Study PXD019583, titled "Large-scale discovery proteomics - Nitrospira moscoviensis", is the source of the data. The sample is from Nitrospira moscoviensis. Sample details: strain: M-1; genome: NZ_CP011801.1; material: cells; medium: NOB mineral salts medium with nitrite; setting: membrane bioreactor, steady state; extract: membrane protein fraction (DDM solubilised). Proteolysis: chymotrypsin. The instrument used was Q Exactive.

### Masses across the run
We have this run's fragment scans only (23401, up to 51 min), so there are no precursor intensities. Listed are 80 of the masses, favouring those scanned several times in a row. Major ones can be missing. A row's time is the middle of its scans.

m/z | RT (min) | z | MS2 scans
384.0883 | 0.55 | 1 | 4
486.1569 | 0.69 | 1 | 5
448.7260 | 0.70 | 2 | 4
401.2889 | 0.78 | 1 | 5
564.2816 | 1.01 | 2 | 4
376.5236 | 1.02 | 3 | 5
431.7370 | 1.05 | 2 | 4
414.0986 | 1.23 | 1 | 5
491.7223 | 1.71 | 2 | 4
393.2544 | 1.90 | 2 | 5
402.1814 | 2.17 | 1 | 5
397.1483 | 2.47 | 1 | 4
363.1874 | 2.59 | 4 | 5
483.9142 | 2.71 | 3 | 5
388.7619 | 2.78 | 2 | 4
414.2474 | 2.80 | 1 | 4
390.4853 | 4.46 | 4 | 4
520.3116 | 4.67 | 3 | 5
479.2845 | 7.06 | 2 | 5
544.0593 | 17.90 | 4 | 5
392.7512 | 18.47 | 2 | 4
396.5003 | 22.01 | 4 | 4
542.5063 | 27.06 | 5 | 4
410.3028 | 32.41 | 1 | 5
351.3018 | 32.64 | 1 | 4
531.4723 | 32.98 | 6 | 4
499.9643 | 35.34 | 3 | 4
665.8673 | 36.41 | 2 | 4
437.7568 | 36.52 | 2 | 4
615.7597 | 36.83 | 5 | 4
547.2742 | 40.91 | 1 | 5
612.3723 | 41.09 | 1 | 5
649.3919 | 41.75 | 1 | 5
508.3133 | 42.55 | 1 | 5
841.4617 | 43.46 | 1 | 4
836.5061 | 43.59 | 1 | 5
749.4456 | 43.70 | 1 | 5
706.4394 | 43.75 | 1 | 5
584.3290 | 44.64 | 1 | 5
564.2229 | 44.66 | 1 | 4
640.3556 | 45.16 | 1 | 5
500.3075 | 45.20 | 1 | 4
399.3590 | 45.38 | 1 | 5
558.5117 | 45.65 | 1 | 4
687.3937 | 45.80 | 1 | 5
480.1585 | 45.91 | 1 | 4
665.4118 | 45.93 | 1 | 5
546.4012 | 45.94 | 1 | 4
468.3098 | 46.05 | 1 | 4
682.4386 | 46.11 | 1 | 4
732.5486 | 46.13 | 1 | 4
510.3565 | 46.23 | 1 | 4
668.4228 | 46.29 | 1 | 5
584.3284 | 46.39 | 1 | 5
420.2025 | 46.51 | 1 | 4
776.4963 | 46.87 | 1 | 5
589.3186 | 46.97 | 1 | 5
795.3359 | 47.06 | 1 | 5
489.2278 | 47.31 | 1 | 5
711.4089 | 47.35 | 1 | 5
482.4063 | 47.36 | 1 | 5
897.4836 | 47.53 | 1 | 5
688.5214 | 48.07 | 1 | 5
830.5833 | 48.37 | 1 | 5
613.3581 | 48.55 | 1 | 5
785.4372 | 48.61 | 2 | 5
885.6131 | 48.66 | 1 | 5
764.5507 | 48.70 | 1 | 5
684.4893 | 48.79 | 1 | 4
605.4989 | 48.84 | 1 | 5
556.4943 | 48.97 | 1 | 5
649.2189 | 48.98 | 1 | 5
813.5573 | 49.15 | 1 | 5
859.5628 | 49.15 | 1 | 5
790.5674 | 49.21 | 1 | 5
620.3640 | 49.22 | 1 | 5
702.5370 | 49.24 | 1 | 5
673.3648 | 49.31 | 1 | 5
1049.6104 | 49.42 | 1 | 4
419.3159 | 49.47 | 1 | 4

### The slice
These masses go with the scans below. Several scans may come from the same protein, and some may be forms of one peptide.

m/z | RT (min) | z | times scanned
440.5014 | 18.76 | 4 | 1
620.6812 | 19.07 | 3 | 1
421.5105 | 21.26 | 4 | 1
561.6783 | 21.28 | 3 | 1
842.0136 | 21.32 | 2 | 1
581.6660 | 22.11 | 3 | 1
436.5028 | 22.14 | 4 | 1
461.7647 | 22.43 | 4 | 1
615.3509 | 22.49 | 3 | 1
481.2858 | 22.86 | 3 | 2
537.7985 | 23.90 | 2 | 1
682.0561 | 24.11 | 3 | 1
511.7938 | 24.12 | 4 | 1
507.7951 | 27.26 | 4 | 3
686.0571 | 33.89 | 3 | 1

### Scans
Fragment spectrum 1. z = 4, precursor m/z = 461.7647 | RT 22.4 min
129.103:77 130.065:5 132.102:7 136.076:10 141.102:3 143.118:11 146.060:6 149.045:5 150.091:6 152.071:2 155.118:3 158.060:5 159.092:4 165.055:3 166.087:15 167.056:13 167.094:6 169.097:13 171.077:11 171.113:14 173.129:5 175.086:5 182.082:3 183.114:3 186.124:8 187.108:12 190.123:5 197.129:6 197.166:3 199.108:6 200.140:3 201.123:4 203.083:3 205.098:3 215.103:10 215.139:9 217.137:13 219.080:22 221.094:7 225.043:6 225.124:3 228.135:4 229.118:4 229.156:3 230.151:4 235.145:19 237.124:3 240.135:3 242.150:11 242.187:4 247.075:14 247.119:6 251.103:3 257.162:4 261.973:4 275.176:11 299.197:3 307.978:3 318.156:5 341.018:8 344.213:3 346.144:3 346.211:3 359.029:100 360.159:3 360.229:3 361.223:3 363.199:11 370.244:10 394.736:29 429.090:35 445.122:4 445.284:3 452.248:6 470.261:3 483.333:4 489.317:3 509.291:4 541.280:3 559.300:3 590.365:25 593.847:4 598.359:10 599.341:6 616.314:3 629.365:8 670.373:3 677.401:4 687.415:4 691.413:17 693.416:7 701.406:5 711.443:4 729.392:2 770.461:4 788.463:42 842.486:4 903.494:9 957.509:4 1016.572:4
Peptide call: VDMIKAGIIDPTKVSRT (0.99)
Interpreted peaks:
363.199,y3 +SRT
590.365,y5 +KV
691.413,y6 +T
346.211,y6^2
788.463,y7 +P
394.736,y7^2
903.494,y8 +D
452.248,y8^2
1016.572,y9 +I
593.847,y11^2 +GI
629.365,y12^2 +A
693.416,y13^2 +K
215.103,b2 +VD
346.144,b3 +M
770.461,y7-18
187.108,a2
242.150,AGI internal
257.162,KAG internal
360.159,DMI internal
370.244,IKAG internal

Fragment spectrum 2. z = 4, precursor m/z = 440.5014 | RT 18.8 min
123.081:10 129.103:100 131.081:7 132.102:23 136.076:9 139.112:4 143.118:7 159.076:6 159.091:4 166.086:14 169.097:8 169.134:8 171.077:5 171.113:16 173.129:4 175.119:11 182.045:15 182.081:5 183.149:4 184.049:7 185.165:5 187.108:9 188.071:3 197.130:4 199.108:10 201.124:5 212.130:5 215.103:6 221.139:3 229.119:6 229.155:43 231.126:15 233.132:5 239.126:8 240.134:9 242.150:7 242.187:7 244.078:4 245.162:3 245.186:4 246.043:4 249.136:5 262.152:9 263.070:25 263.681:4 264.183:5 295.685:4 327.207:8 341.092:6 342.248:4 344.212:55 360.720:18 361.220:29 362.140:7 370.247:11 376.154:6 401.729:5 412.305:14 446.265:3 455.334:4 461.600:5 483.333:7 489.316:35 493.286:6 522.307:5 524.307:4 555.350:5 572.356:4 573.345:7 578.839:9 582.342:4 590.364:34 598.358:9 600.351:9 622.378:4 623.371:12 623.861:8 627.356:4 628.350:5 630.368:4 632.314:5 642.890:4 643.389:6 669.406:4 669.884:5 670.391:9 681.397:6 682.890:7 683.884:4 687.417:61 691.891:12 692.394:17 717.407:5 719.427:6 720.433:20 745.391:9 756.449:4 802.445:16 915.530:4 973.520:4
Peptide call: VDM(+15.99)IKAGIIDPTKVSR (0.99)
Interpreted peaks:
175.119,y1 +R
262.152,y2 +S
361.220,y3 +V
489.316,y4 +K
245.162,y4^2
590.364,y5 +T
295.685,y5^2
687.417,y6 +P
344.212,y6^2
802.445,y7 +D
401.729,y7^2
915.530,y8 +I
578.839,y11^2 +AGI
642.890,y12^2 +K
215.103,b2 +VD
362.140,b3 +M(+15.99)
572.356,y5-18
669.406,y6-18
670.391,y6-17
187.108,a2
242.150,AGI internal
370.247,IKAG internal
376.154,DM(+15.99)I internal
643.389,y12^2+i

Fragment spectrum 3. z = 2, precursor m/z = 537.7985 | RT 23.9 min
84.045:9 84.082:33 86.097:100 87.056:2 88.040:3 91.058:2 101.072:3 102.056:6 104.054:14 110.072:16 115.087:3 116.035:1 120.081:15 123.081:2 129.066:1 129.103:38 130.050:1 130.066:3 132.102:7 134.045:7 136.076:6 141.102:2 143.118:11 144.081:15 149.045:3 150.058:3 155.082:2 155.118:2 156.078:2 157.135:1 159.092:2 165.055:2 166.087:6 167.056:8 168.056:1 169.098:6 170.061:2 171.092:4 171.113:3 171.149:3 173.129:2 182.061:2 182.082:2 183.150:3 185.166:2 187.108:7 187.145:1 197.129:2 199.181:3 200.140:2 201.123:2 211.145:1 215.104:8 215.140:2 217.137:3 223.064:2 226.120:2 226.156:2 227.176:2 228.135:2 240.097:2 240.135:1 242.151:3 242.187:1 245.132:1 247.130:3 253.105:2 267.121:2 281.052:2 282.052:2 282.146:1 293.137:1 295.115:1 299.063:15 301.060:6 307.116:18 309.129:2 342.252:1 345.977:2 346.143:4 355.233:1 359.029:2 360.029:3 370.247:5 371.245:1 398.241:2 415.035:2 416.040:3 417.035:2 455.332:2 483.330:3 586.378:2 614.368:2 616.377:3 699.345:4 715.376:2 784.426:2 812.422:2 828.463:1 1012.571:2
Peptide call: VDMIKAGIID (0.40)
Interpreted peaks:
134.045,y1 +D
247.130,y2 +I
616.377,y6
215.104,b2 +VD
346.143,b3 +M
715.376,b7
828.463,b8 +I
116.035,y1-18
187.108,a2
242.151,AGI internal
355.233,AGII internal
370.247,IKAG internal
84.082,imm. K-17
86.097,imm. L/I
88.040,imm. D
104.054,imm. M

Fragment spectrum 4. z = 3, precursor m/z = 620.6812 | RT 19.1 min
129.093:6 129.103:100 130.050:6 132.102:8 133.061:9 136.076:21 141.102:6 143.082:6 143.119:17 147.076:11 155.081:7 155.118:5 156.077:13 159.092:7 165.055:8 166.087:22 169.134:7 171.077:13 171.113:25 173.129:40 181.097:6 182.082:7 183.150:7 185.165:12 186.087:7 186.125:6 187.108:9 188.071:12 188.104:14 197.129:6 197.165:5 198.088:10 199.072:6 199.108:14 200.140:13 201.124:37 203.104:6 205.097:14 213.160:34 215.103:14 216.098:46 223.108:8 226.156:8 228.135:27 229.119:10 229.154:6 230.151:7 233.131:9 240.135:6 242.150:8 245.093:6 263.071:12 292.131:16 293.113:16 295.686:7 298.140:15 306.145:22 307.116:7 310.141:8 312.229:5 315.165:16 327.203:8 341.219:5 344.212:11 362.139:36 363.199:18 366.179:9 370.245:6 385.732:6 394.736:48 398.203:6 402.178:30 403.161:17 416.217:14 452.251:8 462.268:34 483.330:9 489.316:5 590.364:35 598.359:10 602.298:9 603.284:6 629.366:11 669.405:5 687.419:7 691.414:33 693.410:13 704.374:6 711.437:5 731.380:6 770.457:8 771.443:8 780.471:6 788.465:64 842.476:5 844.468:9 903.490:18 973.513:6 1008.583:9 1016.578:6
Against scan 1, the neutral mass is about 15.99 Da heavier. Recurring here: scan 1's y6, y7, y7^2, y8, y8^2, y9, y12^2 and y13^2. Shifted by that mass: that scan's b3 to 362.139.
Peptide call: VDM(+15.99)IKAGIIDPTKVSRT (0.99)
Interpreted peaks:
363.199,y3 +SRT
462.268,y4 +V
590.364,y5 +K
295.686,y5^2
691.414,y6 +T
788.465,y7 +P
394.736,y7^2
903.490,y8 +D
452.251,y8^2
1016.578,y9 +I
629.366,y12^2 +AGI
693.410,y13^2 +K
215.103,b2 +VD
362.139,b3 +M(+15.99)
731.380,b7
844.468,b8 +I
770.457,y7-18
771.443,y7-17
385.732,y7-18^2
298.140,b3-64
187.108,a2
242.150,AGI internal
327.203,PTK internal
370.245,IKAG internal
669.405,PTKVSR internal

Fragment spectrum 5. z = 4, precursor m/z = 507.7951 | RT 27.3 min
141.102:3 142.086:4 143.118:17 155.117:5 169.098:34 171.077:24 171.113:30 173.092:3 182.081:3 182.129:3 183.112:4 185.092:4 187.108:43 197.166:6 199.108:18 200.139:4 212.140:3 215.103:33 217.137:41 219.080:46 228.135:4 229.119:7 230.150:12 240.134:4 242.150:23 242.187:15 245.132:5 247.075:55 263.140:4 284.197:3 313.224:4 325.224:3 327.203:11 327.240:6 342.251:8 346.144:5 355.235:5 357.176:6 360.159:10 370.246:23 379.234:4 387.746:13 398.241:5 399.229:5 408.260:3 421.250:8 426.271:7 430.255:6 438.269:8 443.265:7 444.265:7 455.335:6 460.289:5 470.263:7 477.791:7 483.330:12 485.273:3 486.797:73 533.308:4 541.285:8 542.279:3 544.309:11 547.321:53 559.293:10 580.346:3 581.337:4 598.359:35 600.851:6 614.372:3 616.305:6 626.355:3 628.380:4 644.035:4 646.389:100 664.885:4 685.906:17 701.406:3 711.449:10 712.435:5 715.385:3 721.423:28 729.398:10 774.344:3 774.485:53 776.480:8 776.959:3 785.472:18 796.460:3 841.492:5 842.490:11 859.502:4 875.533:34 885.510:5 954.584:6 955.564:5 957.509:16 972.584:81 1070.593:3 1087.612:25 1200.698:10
Compared with scan 1, the neutral mass is about 184.12 Da heavier. The peaks in common include that scan's b2 and b3. Moved by the same mass, divided by the ion's charge: that scan's y3 to 547.321 (y5 here), y5 to 774.485 (y7 here), y6 to 875.533 (y8 here), y6^2 to 438.269 (y8^2 here), y7 to 972.584 (y9 here).
Peptide call: VDMIKAGIIDPTKVSRTAL (0.99)
Interpreted peaks:
460.289,y4
547.321,y5 +S
646.389,y6 +V
774.485,y7 +K
387.746,y7^2
875.533,y8 +T
438.269,y8^2
972.584,y9 +P
486.797,y9^2
1087.612,y10 +D
544.309,y10^2
1200.698,y11 +I
600.851,y11^2
685.906,y13^2 +GI
721.423,y14^2 +A
785.472,y15^2 +K
215.103,b2 +VD
346.144,b3 +M
715.385,b7
443.265,y4-17
628.380,y6-18
379.234,y7-17^2
954.584,y9-18
955.564,y9-17
477.791,y9-18^2
1070.593,y10-17
776.959,y15-17^2
187.108,a2
143.118,GI-28 internal
171.113,GI internal
173.092,TA internal
199.108,PT internal
200.139,KA internal
212.140,TK-18 internal
217.137,MI-28 internal
219.080,DM-28 internal
229.119,ID internal
230.150,TK internal
242.150,AGI internal
242.187,IK internal
245.132,MI internal
247.075,DM internal
284.197,GII internal
313.224,IKA internal
327.203,PTK internal
355.235,AGII internal
360.159,DMI internal
370.246,IKAG internal
426.271,PTKV internal
444.265,MIKA internal

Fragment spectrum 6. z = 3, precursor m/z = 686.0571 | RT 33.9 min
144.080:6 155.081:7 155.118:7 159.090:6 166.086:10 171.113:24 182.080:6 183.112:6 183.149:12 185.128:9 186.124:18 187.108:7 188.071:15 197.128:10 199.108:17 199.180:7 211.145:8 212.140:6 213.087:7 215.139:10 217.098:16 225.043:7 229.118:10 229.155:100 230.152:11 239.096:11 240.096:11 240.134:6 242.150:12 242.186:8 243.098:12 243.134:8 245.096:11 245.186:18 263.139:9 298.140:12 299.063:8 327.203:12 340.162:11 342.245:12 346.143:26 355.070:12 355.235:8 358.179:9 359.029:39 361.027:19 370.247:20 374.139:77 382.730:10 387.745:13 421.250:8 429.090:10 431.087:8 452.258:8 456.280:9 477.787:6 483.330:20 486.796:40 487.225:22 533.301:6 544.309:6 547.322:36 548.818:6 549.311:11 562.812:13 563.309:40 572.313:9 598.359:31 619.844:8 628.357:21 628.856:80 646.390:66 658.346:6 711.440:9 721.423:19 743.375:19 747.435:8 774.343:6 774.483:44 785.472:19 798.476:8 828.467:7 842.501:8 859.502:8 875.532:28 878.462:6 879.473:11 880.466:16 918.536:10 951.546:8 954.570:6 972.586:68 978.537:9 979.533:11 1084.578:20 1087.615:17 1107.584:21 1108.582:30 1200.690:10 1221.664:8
Against scan 5, this peptide measures about 28.00 Da heavier. Recurring here: scan 5's y8, y9, y9^2, y10, y10^2, y11, y14^2 and y15^2. Moved by the same mass: that scan's b2 to 243.098, b3 to 374.139, b7 to 743.375.
Peptide call: (+27.99)-VDMIKAGIIDPTKVSRTAL (0.90)
Interpreted peaks:
547.322,y5
646.390,y6 +V
774.483,y7 +K
387.745,y7^2
875.532,y8 +T
972.586,y9 +P
486.796,y9^2
1087.615,y10 +D
544.309,y10^2
1200.690,y11 +I
721.423,y14^2 +AGI
785.472,y15^2 +K
243.098,b2 +(+27.99)-VD
374.139,b3 +M
487.225,b4 +I
743.375,b7 +KAG
1084.578,b10 +IID
185.128,y2-18
954.570,y9-18
477.787,y9-18^2
346.143,a3
242.150,AGI internal
327.203,PTK internal
355.235,AGII internal
370.247,IKAG internal

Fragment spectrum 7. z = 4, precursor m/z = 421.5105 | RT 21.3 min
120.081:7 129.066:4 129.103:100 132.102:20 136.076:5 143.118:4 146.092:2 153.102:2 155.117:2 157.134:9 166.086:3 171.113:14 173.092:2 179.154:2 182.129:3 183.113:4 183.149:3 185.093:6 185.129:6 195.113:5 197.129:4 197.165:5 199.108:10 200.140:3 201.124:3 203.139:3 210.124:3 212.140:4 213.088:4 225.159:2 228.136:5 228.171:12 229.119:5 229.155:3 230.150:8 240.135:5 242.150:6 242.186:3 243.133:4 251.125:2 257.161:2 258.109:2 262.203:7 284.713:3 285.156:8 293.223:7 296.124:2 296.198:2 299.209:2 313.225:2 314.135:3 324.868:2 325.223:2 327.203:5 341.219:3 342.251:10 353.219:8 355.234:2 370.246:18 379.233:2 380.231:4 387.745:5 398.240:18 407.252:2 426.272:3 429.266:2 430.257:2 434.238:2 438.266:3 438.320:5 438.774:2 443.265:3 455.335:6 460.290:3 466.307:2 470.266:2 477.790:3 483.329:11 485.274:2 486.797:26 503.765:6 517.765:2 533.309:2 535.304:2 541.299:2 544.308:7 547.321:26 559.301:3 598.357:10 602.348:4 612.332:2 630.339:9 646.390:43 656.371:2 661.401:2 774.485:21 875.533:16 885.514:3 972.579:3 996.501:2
Against scan 5, this peptide measures about 345.14 Da lighter. Recurring here: that scan's y6, y7, y7^2, y8, y8^2, y9, y9^2 and y10^2. Shifted by that mass: scan 5's b7 to 370.246 (b4 here).
Peptide call: IKAGIIDPTKVSRTAL (0.98)
Interpreted peaks:
132.102,y1 +L
203.139,y2 +A
460.290,y4 +RT
547.321,y5 +S
646.390,y6 +V
774.485,y7 +K
387.745,y7^2
875.533,y8 +T
438.266,y8^2
972.579,y9 +P
486.797,y9^2
324.868,y9^3
544.308,y10^2 +D
242.186,b2 +IK
313.225,b3 +A
370.246,b4 +G
483.329,b5 +I
185.129,y2-18
443.265,y4-17
379.233,y7-17^2
429.266,y8-18^2
477.790,y9-18^2
535.304,y10-18^2
225.159,b2-17
296.198,b3-17
353.219,b4-17
466.307,b5-17
342.251,a4
455.335,a5
242.150,AGI internal
257.161,KAG internal
296.124,DPT-18 internal
314.135,DPT internal
327.203,PTK internal
355.234,AGII internal
426.272,PTKV internal

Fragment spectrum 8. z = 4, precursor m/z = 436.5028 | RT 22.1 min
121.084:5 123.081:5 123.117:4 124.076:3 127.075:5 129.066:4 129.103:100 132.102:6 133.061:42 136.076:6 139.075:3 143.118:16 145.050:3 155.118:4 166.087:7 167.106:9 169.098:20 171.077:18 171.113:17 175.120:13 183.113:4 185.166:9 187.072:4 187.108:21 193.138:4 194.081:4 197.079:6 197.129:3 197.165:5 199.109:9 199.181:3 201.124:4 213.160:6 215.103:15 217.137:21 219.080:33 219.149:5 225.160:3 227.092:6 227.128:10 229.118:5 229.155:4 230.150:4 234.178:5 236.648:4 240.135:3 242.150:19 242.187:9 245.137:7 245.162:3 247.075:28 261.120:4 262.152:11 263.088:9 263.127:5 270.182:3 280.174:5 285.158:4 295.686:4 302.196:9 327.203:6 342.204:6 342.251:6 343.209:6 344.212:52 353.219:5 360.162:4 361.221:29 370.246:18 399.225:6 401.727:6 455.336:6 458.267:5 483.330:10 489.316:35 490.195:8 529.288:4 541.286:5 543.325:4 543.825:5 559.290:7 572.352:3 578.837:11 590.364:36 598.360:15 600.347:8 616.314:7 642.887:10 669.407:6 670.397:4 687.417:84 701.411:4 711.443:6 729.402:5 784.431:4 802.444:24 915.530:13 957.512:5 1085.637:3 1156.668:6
Relative to scan 2, the neutral mass is about 15.99 Da lighter. Recurring here: that scan's y5^2, y6, y6^2, y7, y7^2, y8, y11^2 and y12^2.
Peptide call: VDMIKAGIIDPTKVSR (0.99)
Interpreted peaks:
175.120,y1 +R
262.152,y2 +S
361.221,y3 +V
489.316,y4 +K
245.162,y4^2
590.364,y5 +T
295.686,y5^2
687.417,y6 +P
344.212,y6^2
802.444,y7 +D
401.727,y7^2
915.530,y8 +I
458.267,y8^2
1085.637,y10 +GI
543.325,y10^2
1156.668,y11 +A
578.837,y11^2
642.887,y12^2 +K
215.103,b2 +VD
343.209,y3-18
236.648,y4-17^2
572.352,y5-18
669.407,y6-18
670.397,y6-17
784.431,y7-18
285.158,b5-18^2
187.108,a2
242.150,AGI internal
327.203,PTK internal
342.204,IID internal
360.162,DMI internal
370.246,IKAG internal
399.225,GIID internal
543.825,y10^2+i

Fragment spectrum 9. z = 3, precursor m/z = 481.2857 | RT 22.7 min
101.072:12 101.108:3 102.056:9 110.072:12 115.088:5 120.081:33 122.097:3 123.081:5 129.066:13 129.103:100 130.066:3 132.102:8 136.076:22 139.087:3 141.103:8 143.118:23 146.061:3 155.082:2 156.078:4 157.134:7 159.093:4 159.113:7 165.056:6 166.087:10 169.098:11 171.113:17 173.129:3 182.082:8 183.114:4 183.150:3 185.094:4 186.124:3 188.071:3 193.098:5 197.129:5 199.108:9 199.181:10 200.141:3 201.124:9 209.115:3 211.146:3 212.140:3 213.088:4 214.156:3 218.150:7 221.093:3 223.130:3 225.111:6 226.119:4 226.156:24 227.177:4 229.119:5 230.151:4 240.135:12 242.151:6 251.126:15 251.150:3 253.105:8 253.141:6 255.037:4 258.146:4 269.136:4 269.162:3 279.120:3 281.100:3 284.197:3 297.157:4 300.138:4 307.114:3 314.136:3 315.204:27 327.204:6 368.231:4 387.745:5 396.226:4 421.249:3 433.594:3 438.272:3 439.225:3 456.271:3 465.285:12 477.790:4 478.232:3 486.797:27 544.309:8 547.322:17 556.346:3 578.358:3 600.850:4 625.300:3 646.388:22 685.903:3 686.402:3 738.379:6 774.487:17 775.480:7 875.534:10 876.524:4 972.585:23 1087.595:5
Against scan 7, this peptide measures about 241.18 Da lighter. Recurring here: that scan's y6, y7, y7^2, y8, y8^2, y9, y9^2 and y10^2. Moved by the same mass: scan 7's b4 to 129.066 (b2 here), b5 to 242.151 (b3 here).
Peptide call: AGIIDPTKVSRTAL (0.99)
Interpreted peaks:
132.102,y1 +L
547.322,y5
646.388,y6 +V
774.487,y7 +K
387.745,y7^2
875.534,y8 +T
438.272,y8^2
972.585,y9 +P
486.797,y9^2
544.309,y10^2 +D
600.850,y11^2 +I
685.903,y13^2 +GI
129.066,b2 +AG
242.151,b3 +I
477.790,y9-18^2
101.072,a2
214.156,a3
284.197,GII internal
314.136,DPT internal
315.204,KVS internal
327.204,PTK internal
101.108,imm. K
686.402,y13^2+i

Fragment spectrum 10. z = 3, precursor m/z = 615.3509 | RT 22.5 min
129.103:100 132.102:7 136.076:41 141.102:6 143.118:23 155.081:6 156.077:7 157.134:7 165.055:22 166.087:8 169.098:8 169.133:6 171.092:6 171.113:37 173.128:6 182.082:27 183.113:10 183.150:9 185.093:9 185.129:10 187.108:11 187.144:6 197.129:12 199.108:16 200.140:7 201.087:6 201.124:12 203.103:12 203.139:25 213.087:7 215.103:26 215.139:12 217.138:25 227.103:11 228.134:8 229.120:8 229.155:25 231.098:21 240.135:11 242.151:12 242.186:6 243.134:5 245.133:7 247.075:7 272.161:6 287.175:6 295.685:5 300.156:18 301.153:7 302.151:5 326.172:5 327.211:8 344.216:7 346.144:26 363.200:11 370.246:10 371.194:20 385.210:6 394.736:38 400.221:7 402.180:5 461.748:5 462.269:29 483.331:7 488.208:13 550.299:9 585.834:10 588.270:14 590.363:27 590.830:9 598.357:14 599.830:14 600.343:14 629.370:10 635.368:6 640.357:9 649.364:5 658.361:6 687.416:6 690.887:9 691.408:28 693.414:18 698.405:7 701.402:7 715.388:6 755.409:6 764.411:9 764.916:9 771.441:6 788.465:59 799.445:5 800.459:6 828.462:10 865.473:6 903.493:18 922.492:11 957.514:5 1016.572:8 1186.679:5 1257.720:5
The same neutral mass as scan 1, at another charge and at about the same time. The peaks in common include scan 1's y5, y6, y7, y7^2, y8, y9, y12^2 and y13^2.
Peptide call: VDMIKAGIIDPTKVSRT (0.99)
Interpreted peaks:
363.200,y3 +SRT
462.269,y4 +V
590.363,y5 +K
295.685,y5^2
691.408,y6 +T
788.465,y7 +P
394.736,y7^2
903.493,y8 +D
1016.572,y9 +I
1186.679,y11 +GI
1257.720,y12 +A
629.370,y12^2
693.414,y13^2 +K
215.103,b2 +VD
346.144,b3 +M
658.361,b6 +IKA
715.388,b7 +G
828.462,b8 +I
287.175,y5-17^2
771.441,y7-17
187.108,a2
242.151,AGI internal
326.172,IDP internal
370.246,IKAG internal

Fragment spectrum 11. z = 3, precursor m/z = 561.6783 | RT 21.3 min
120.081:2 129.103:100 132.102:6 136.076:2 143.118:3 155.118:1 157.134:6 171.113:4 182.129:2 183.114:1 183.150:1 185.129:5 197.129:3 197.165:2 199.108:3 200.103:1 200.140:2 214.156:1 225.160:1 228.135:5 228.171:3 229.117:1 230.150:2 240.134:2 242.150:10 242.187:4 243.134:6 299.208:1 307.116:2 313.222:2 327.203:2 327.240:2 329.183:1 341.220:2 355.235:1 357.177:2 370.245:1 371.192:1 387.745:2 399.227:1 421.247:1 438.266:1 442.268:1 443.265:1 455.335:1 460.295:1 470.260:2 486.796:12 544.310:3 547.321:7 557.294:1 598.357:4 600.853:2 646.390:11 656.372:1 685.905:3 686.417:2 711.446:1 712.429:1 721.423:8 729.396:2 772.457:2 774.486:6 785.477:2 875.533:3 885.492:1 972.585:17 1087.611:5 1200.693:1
The same neutral mass as scan 7, in a different charge state and at about the same time. The peaks in common include that scan's y6, y7, y7^2, y8, y8^2, y9, y9^2 and y10^2.
Peptide call: IKAGIIDPTKVSRTAL (0.99)
Interpreted peaks:
132.102,y1 +L
547.321,y5
646.390,y6 +V
774.486,y7 +K
387.745,y7^2
875.533,y8 +T
438.266,y8^2
972.585,y9 +P
486.796,y9^2
1087.611,y10 +D
544.310,y10^2
1200.693,y11 +I
600.853,y11^2
685.905,y13^2 +GI
721.423,y14^2 +A
785.477,y15^2 +K
242.187,b2 +IK
313.222,b3 +A
370.245,b4 +G
711.446,b7 +IID
185.129,y2-18
443.265,y4-17
225.160,b2-17
242.150,AGI internal
327.203,PTK internal
355.235,AGII internal
399.227,GIID internal

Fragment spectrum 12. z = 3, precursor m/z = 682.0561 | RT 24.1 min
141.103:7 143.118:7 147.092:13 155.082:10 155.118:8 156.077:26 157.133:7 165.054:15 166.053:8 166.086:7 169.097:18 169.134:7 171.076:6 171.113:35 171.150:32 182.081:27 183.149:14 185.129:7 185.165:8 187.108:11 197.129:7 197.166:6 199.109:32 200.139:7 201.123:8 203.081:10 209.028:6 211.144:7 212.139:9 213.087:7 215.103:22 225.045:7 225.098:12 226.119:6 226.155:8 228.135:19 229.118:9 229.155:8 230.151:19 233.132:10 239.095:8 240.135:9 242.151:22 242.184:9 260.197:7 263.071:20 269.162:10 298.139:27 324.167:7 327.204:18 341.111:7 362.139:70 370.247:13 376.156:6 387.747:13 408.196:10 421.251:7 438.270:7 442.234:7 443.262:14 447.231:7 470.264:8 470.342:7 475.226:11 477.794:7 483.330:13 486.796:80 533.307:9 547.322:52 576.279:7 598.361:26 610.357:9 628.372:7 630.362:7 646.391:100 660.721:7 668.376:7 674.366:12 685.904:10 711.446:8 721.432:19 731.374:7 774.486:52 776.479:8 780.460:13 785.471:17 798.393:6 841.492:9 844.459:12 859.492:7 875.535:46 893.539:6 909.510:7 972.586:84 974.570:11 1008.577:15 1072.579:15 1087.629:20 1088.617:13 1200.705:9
Compared with scan 5, the neutral mass is about 16.00 Da heavier. Shared peaks include that scan's y8^2, y9, y9^2, y10, y11, y13^2, y14^2 and y15^2. Moved by the same mass: that scan's b3 to 362.139, b7 to 731.374.
Peptide call: VDM(+15.99)IKAGIIDPTKVSRTAL (0.99)
Interpreted peaks:
547.322,y5
646.391,y6 +V
774.486,y7 +K
387.747,y7^2
875.535,y8 +T
438.270,y8^2
972.586,y9 +P
486.796,y9^2
1087.629,y10 +D
1200.705,y11 +I
685.904,y13^2 +GI
721.432,y14^2 +A
785.471,y15^2 +K
215.103,b2 +VD
362.139,b3 +M(+15.99)
475.226,b4 +I
674.366,b6 +KA
731.374,b7 +G
844.459,b8 +I
1072.579,b10 +ID
185.129,y2-18
443.262,y4-17
628.372,y6-18
477.794,y9-18^2
776.479,y15-18^2
298.139,b3-64
610.357,b6-64
780.460,b8-64
470.264,b9-18^2
1008.577,b10-64
187.108,a2
447.231,a4
660.721,precursor-64^3
143.118,GI-28 internal
171.113,GI internal
199.109,PT internal
200.139,KA internal
201.123,ID-28 internal
212.139,TK-18 internal
213.087,DP internal
229.118,ID internal
230.151,TK internal
242.151,AGI internal
263.071,DM(+15.99) internal
327.204,PTK internal
370.247,IKAG internal
376.156,DM(+15.99)I internal
442.234,DPTK internal

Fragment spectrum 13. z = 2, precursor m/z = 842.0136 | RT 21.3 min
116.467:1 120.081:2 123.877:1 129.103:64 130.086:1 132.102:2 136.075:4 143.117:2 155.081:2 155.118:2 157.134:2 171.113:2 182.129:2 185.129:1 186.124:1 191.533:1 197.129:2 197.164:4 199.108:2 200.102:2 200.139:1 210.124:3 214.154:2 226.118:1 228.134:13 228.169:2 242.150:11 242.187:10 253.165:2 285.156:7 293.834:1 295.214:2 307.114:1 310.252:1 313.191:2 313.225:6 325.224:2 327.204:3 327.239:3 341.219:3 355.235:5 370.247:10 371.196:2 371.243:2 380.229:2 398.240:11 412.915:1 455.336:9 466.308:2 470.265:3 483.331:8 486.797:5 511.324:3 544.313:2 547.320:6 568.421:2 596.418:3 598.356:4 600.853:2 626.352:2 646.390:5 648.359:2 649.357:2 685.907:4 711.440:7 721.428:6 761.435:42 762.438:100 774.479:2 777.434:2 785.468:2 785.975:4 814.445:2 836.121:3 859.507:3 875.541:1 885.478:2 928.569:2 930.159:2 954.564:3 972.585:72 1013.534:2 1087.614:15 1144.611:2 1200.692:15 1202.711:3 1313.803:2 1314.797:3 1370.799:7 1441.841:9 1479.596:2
The same neutral mass as scan 7, at another charge and at about the same time. Recurring here: scan 7's y1, y5, y6, y7, y8, y9, y9^2 and y10^2.
Peptide call: IKAGIIDPTKVSRTAL (0.99)
Interpreted peaks:
132.102,y1 +L
547.320,y5
646.390,y6 +V
774.479,y7 +K
875.541,y8 +T
972.585,y9 +P
486.797,y9^2
1087.614,y10 +D
544.313,y10^2
1200.692,y11 +I
600.853,y11^2
1370.799,y13 +GI
685.907,y13^2
1441.841,y14 +A
721.428,y14^2
785.468,y15^2 +K
242.187,b2 +IK
313.225,b3 +A
370.247,b4 +G
483.331,b5 +I
596.418,b6 +I
711.440,b7 +D
185.129,y2-18
954.564,y9-18
295.214,b3-18
466.308,b5-17
455.336,a5
568.421,a6
242.150,AGI internal
327.204,PTK internal
355.235,AGII internal
785.975,y15^2+i

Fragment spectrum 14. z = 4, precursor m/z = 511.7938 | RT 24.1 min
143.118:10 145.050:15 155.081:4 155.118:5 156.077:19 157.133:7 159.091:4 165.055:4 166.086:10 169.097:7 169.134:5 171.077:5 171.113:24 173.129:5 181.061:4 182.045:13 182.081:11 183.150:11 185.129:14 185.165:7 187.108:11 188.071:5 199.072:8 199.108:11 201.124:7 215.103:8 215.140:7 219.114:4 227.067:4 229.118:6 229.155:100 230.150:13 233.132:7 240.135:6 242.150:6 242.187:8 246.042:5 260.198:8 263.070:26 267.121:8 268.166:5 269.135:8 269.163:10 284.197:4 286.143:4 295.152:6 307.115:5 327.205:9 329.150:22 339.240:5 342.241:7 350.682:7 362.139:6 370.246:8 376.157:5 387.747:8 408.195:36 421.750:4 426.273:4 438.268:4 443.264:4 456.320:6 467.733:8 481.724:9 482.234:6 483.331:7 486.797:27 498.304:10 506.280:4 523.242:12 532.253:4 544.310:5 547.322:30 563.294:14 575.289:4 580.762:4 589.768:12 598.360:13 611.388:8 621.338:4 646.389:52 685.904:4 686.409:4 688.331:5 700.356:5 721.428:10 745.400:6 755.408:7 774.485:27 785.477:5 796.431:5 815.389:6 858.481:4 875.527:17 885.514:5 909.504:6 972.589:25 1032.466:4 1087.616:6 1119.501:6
Same neutral mass as scan 12, in a different charge state and at about the same time. Recurring here: that scan's y8, y8^2, y9, y9^2, y10, y13^2, y14^2 and y15^2.
Peptide call: VDM(+15.99)IKAGIIDPTKVSRTAL (0.99)
Interpreted peaks:
547.322,y5
646.389,y6 +V
774.485,y7 +K
387.747,y7^2
875.527,y8 +T
438.268,y8^2
972.589,y9 +P
486.797,y9^2
1087.616,y10 +D
544.310,y10^2
685.904,y13^2 +GII
721.428,y14^2 +A
785.477,y15^2 +K
215.103,b2 +VD
362.139,b3 +M(+15.99)
185.129,y2-18
443.264,y4-17
187.108,a2
242.150,AGI internal
284.197,GII internal
327.205,PTK internal
370.246,IKAG internal
376.157,DM(+15.99)I internal
426.273,PTKV internal
686.409,y13^2+i

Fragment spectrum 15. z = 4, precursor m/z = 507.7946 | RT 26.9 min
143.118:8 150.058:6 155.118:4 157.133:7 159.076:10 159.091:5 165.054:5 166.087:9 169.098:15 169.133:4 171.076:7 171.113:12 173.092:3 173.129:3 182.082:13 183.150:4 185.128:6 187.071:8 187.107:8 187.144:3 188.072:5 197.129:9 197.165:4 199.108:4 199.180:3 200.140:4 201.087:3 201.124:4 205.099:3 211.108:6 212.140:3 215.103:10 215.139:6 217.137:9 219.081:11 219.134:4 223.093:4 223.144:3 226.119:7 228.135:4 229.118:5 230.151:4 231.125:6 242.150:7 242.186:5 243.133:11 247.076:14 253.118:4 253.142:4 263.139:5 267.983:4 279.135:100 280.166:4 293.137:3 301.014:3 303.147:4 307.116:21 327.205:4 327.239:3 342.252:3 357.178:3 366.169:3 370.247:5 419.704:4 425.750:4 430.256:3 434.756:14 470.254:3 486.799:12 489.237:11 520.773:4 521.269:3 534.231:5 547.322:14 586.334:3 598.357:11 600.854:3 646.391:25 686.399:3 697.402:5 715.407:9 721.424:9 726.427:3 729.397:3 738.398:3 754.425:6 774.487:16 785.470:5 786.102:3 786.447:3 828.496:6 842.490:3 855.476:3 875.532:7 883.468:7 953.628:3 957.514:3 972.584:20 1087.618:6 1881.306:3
Same precursor as scan 5 and at about the same time. Shared peaks include that scan's y7, y8, y9, y9^2, y10, y11^2, y14^2 and y15^2.
Peptide call: VDMIKAGIIDPTKVSRTAL (0.99)
Interpreted peaks:
547.322,y5
646.391,y6 +V
774.487,y7 +K
875.532,y8 +T
972.584,y9 +P
486.799,y9^2
1087.618,y10 +D
600.854,y11^2 +I
721.424,y14^2 +AGI
785.470,y15^2 +K
215.103,b2 +VD
185.128,y2-18
187.107,a2

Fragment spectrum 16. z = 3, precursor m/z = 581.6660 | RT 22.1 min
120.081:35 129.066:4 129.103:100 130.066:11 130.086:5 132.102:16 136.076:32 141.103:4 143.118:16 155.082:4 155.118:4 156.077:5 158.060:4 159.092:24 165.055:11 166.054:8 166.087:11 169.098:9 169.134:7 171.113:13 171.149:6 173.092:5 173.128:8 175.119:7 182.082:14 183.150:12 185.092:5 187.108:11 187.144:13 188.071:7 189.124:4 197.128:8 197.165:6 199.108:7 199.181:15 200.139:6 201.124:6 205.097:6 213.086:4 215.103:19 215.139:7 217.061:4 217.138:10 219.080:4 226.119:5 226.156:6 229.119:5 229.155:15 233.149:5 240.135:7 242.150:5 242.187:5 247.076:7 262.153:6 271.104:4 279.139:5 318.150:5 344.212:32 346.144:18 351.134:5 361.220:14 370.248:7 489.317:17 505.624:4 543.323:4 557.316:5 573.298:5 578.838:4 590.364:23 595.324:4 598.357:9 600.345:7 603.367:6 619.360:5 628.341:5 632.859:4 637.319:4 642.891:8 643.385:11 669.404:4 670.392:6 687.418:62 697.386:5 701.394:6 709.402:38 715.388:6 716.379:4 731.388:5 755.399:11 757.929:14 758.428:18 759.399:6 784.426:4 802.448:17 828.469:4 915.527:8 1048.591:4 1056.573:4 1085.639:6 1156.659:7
Same neutral mass as scan 8, in a different charge state and at about the same time. The peaks in common include scan 8's y6^2, y7, y8, y10, y10^2, y11, y11^2 and y12^2.
Peptide call: VDMIKAGIIDPTKVSR (0.99)
Interpreted peaks:
175.119,y1 +R
262.153,y2 +S
361.220,y3 +V
489.317,y4 +K
590.364,y5 +T
687.418,y6 +P
344.212,y6^2
802.448,y7 +D
915.527,y8 +I
1085.639,y10 +GI
543.323,y10^2
1156.659,y11 +A
578.838,y11^2
642.891,y12^2 +K
215.103,b2 +VD
346.144,b3 +M
715.388,b7
828.469,b8 +I
1056.573,b10 +ID
669.404,y6-18
670.392,y6-17
784.426,y7-18
187.108,a2
318.150,a3
242.150,AGI internal
370.248,IKAG internal

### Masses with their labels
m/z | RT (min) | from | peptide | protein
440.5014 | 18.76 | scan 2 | VDM(+15.99)IKAGIIDPTKVSR | groEL
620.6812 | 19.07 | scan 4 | VDM(+15.99)IKAGIIDPTKVSRT | groEL
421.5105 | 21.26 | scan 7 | IKAGIIDPTKVSRTAL | groEL
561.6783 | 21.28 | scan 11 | IKAGIIDPTKVSRTAL | groEL
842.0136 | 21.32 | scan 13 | IKAGIIDPTKVSRTAL | groEL
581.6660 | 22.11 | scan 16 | VDMIKAGIIDPTKVSR | groEL
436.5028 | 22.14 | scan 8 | VDMIKAGIIDPTKVSR | groEL
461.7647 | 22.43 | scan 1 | VDMIKAGIIDPTKVSRT | groEL
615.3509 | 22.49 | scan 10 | VDMIKAGIIDPTKVSRT | groEL
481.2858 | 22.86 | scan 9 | AGIIDPTKVSRTAL | groEL
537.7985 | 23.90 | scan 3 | VDMIKAGIID (only a guess) | groEL, if the peptide is right
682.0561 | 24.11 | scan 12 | VDM(+15.99)IKAGIIDPTKVSRTAL | groEL
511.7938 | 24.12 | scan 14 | VDM(+15.99)IKAGIIDPTKVSRTAL | groEL
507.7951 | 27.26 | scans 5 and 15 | VDMIKAGIIDPTKVSRTAL | groEL
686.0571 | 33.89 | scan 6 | (+27.99)-VDMIKAGIIDPTKVSRTAL | groEL

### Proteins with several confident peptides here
- Scans 1, 2, 4, 5, 6, 7, 8, 9, 10, 11, 12, 13, 14, 15 and 16: 5 peptides of Chaperonin GroEL (groEL, A0A0K2G9S5). These scans cover residues 485-503 of its 545 residues. Scan 3 may belong here too.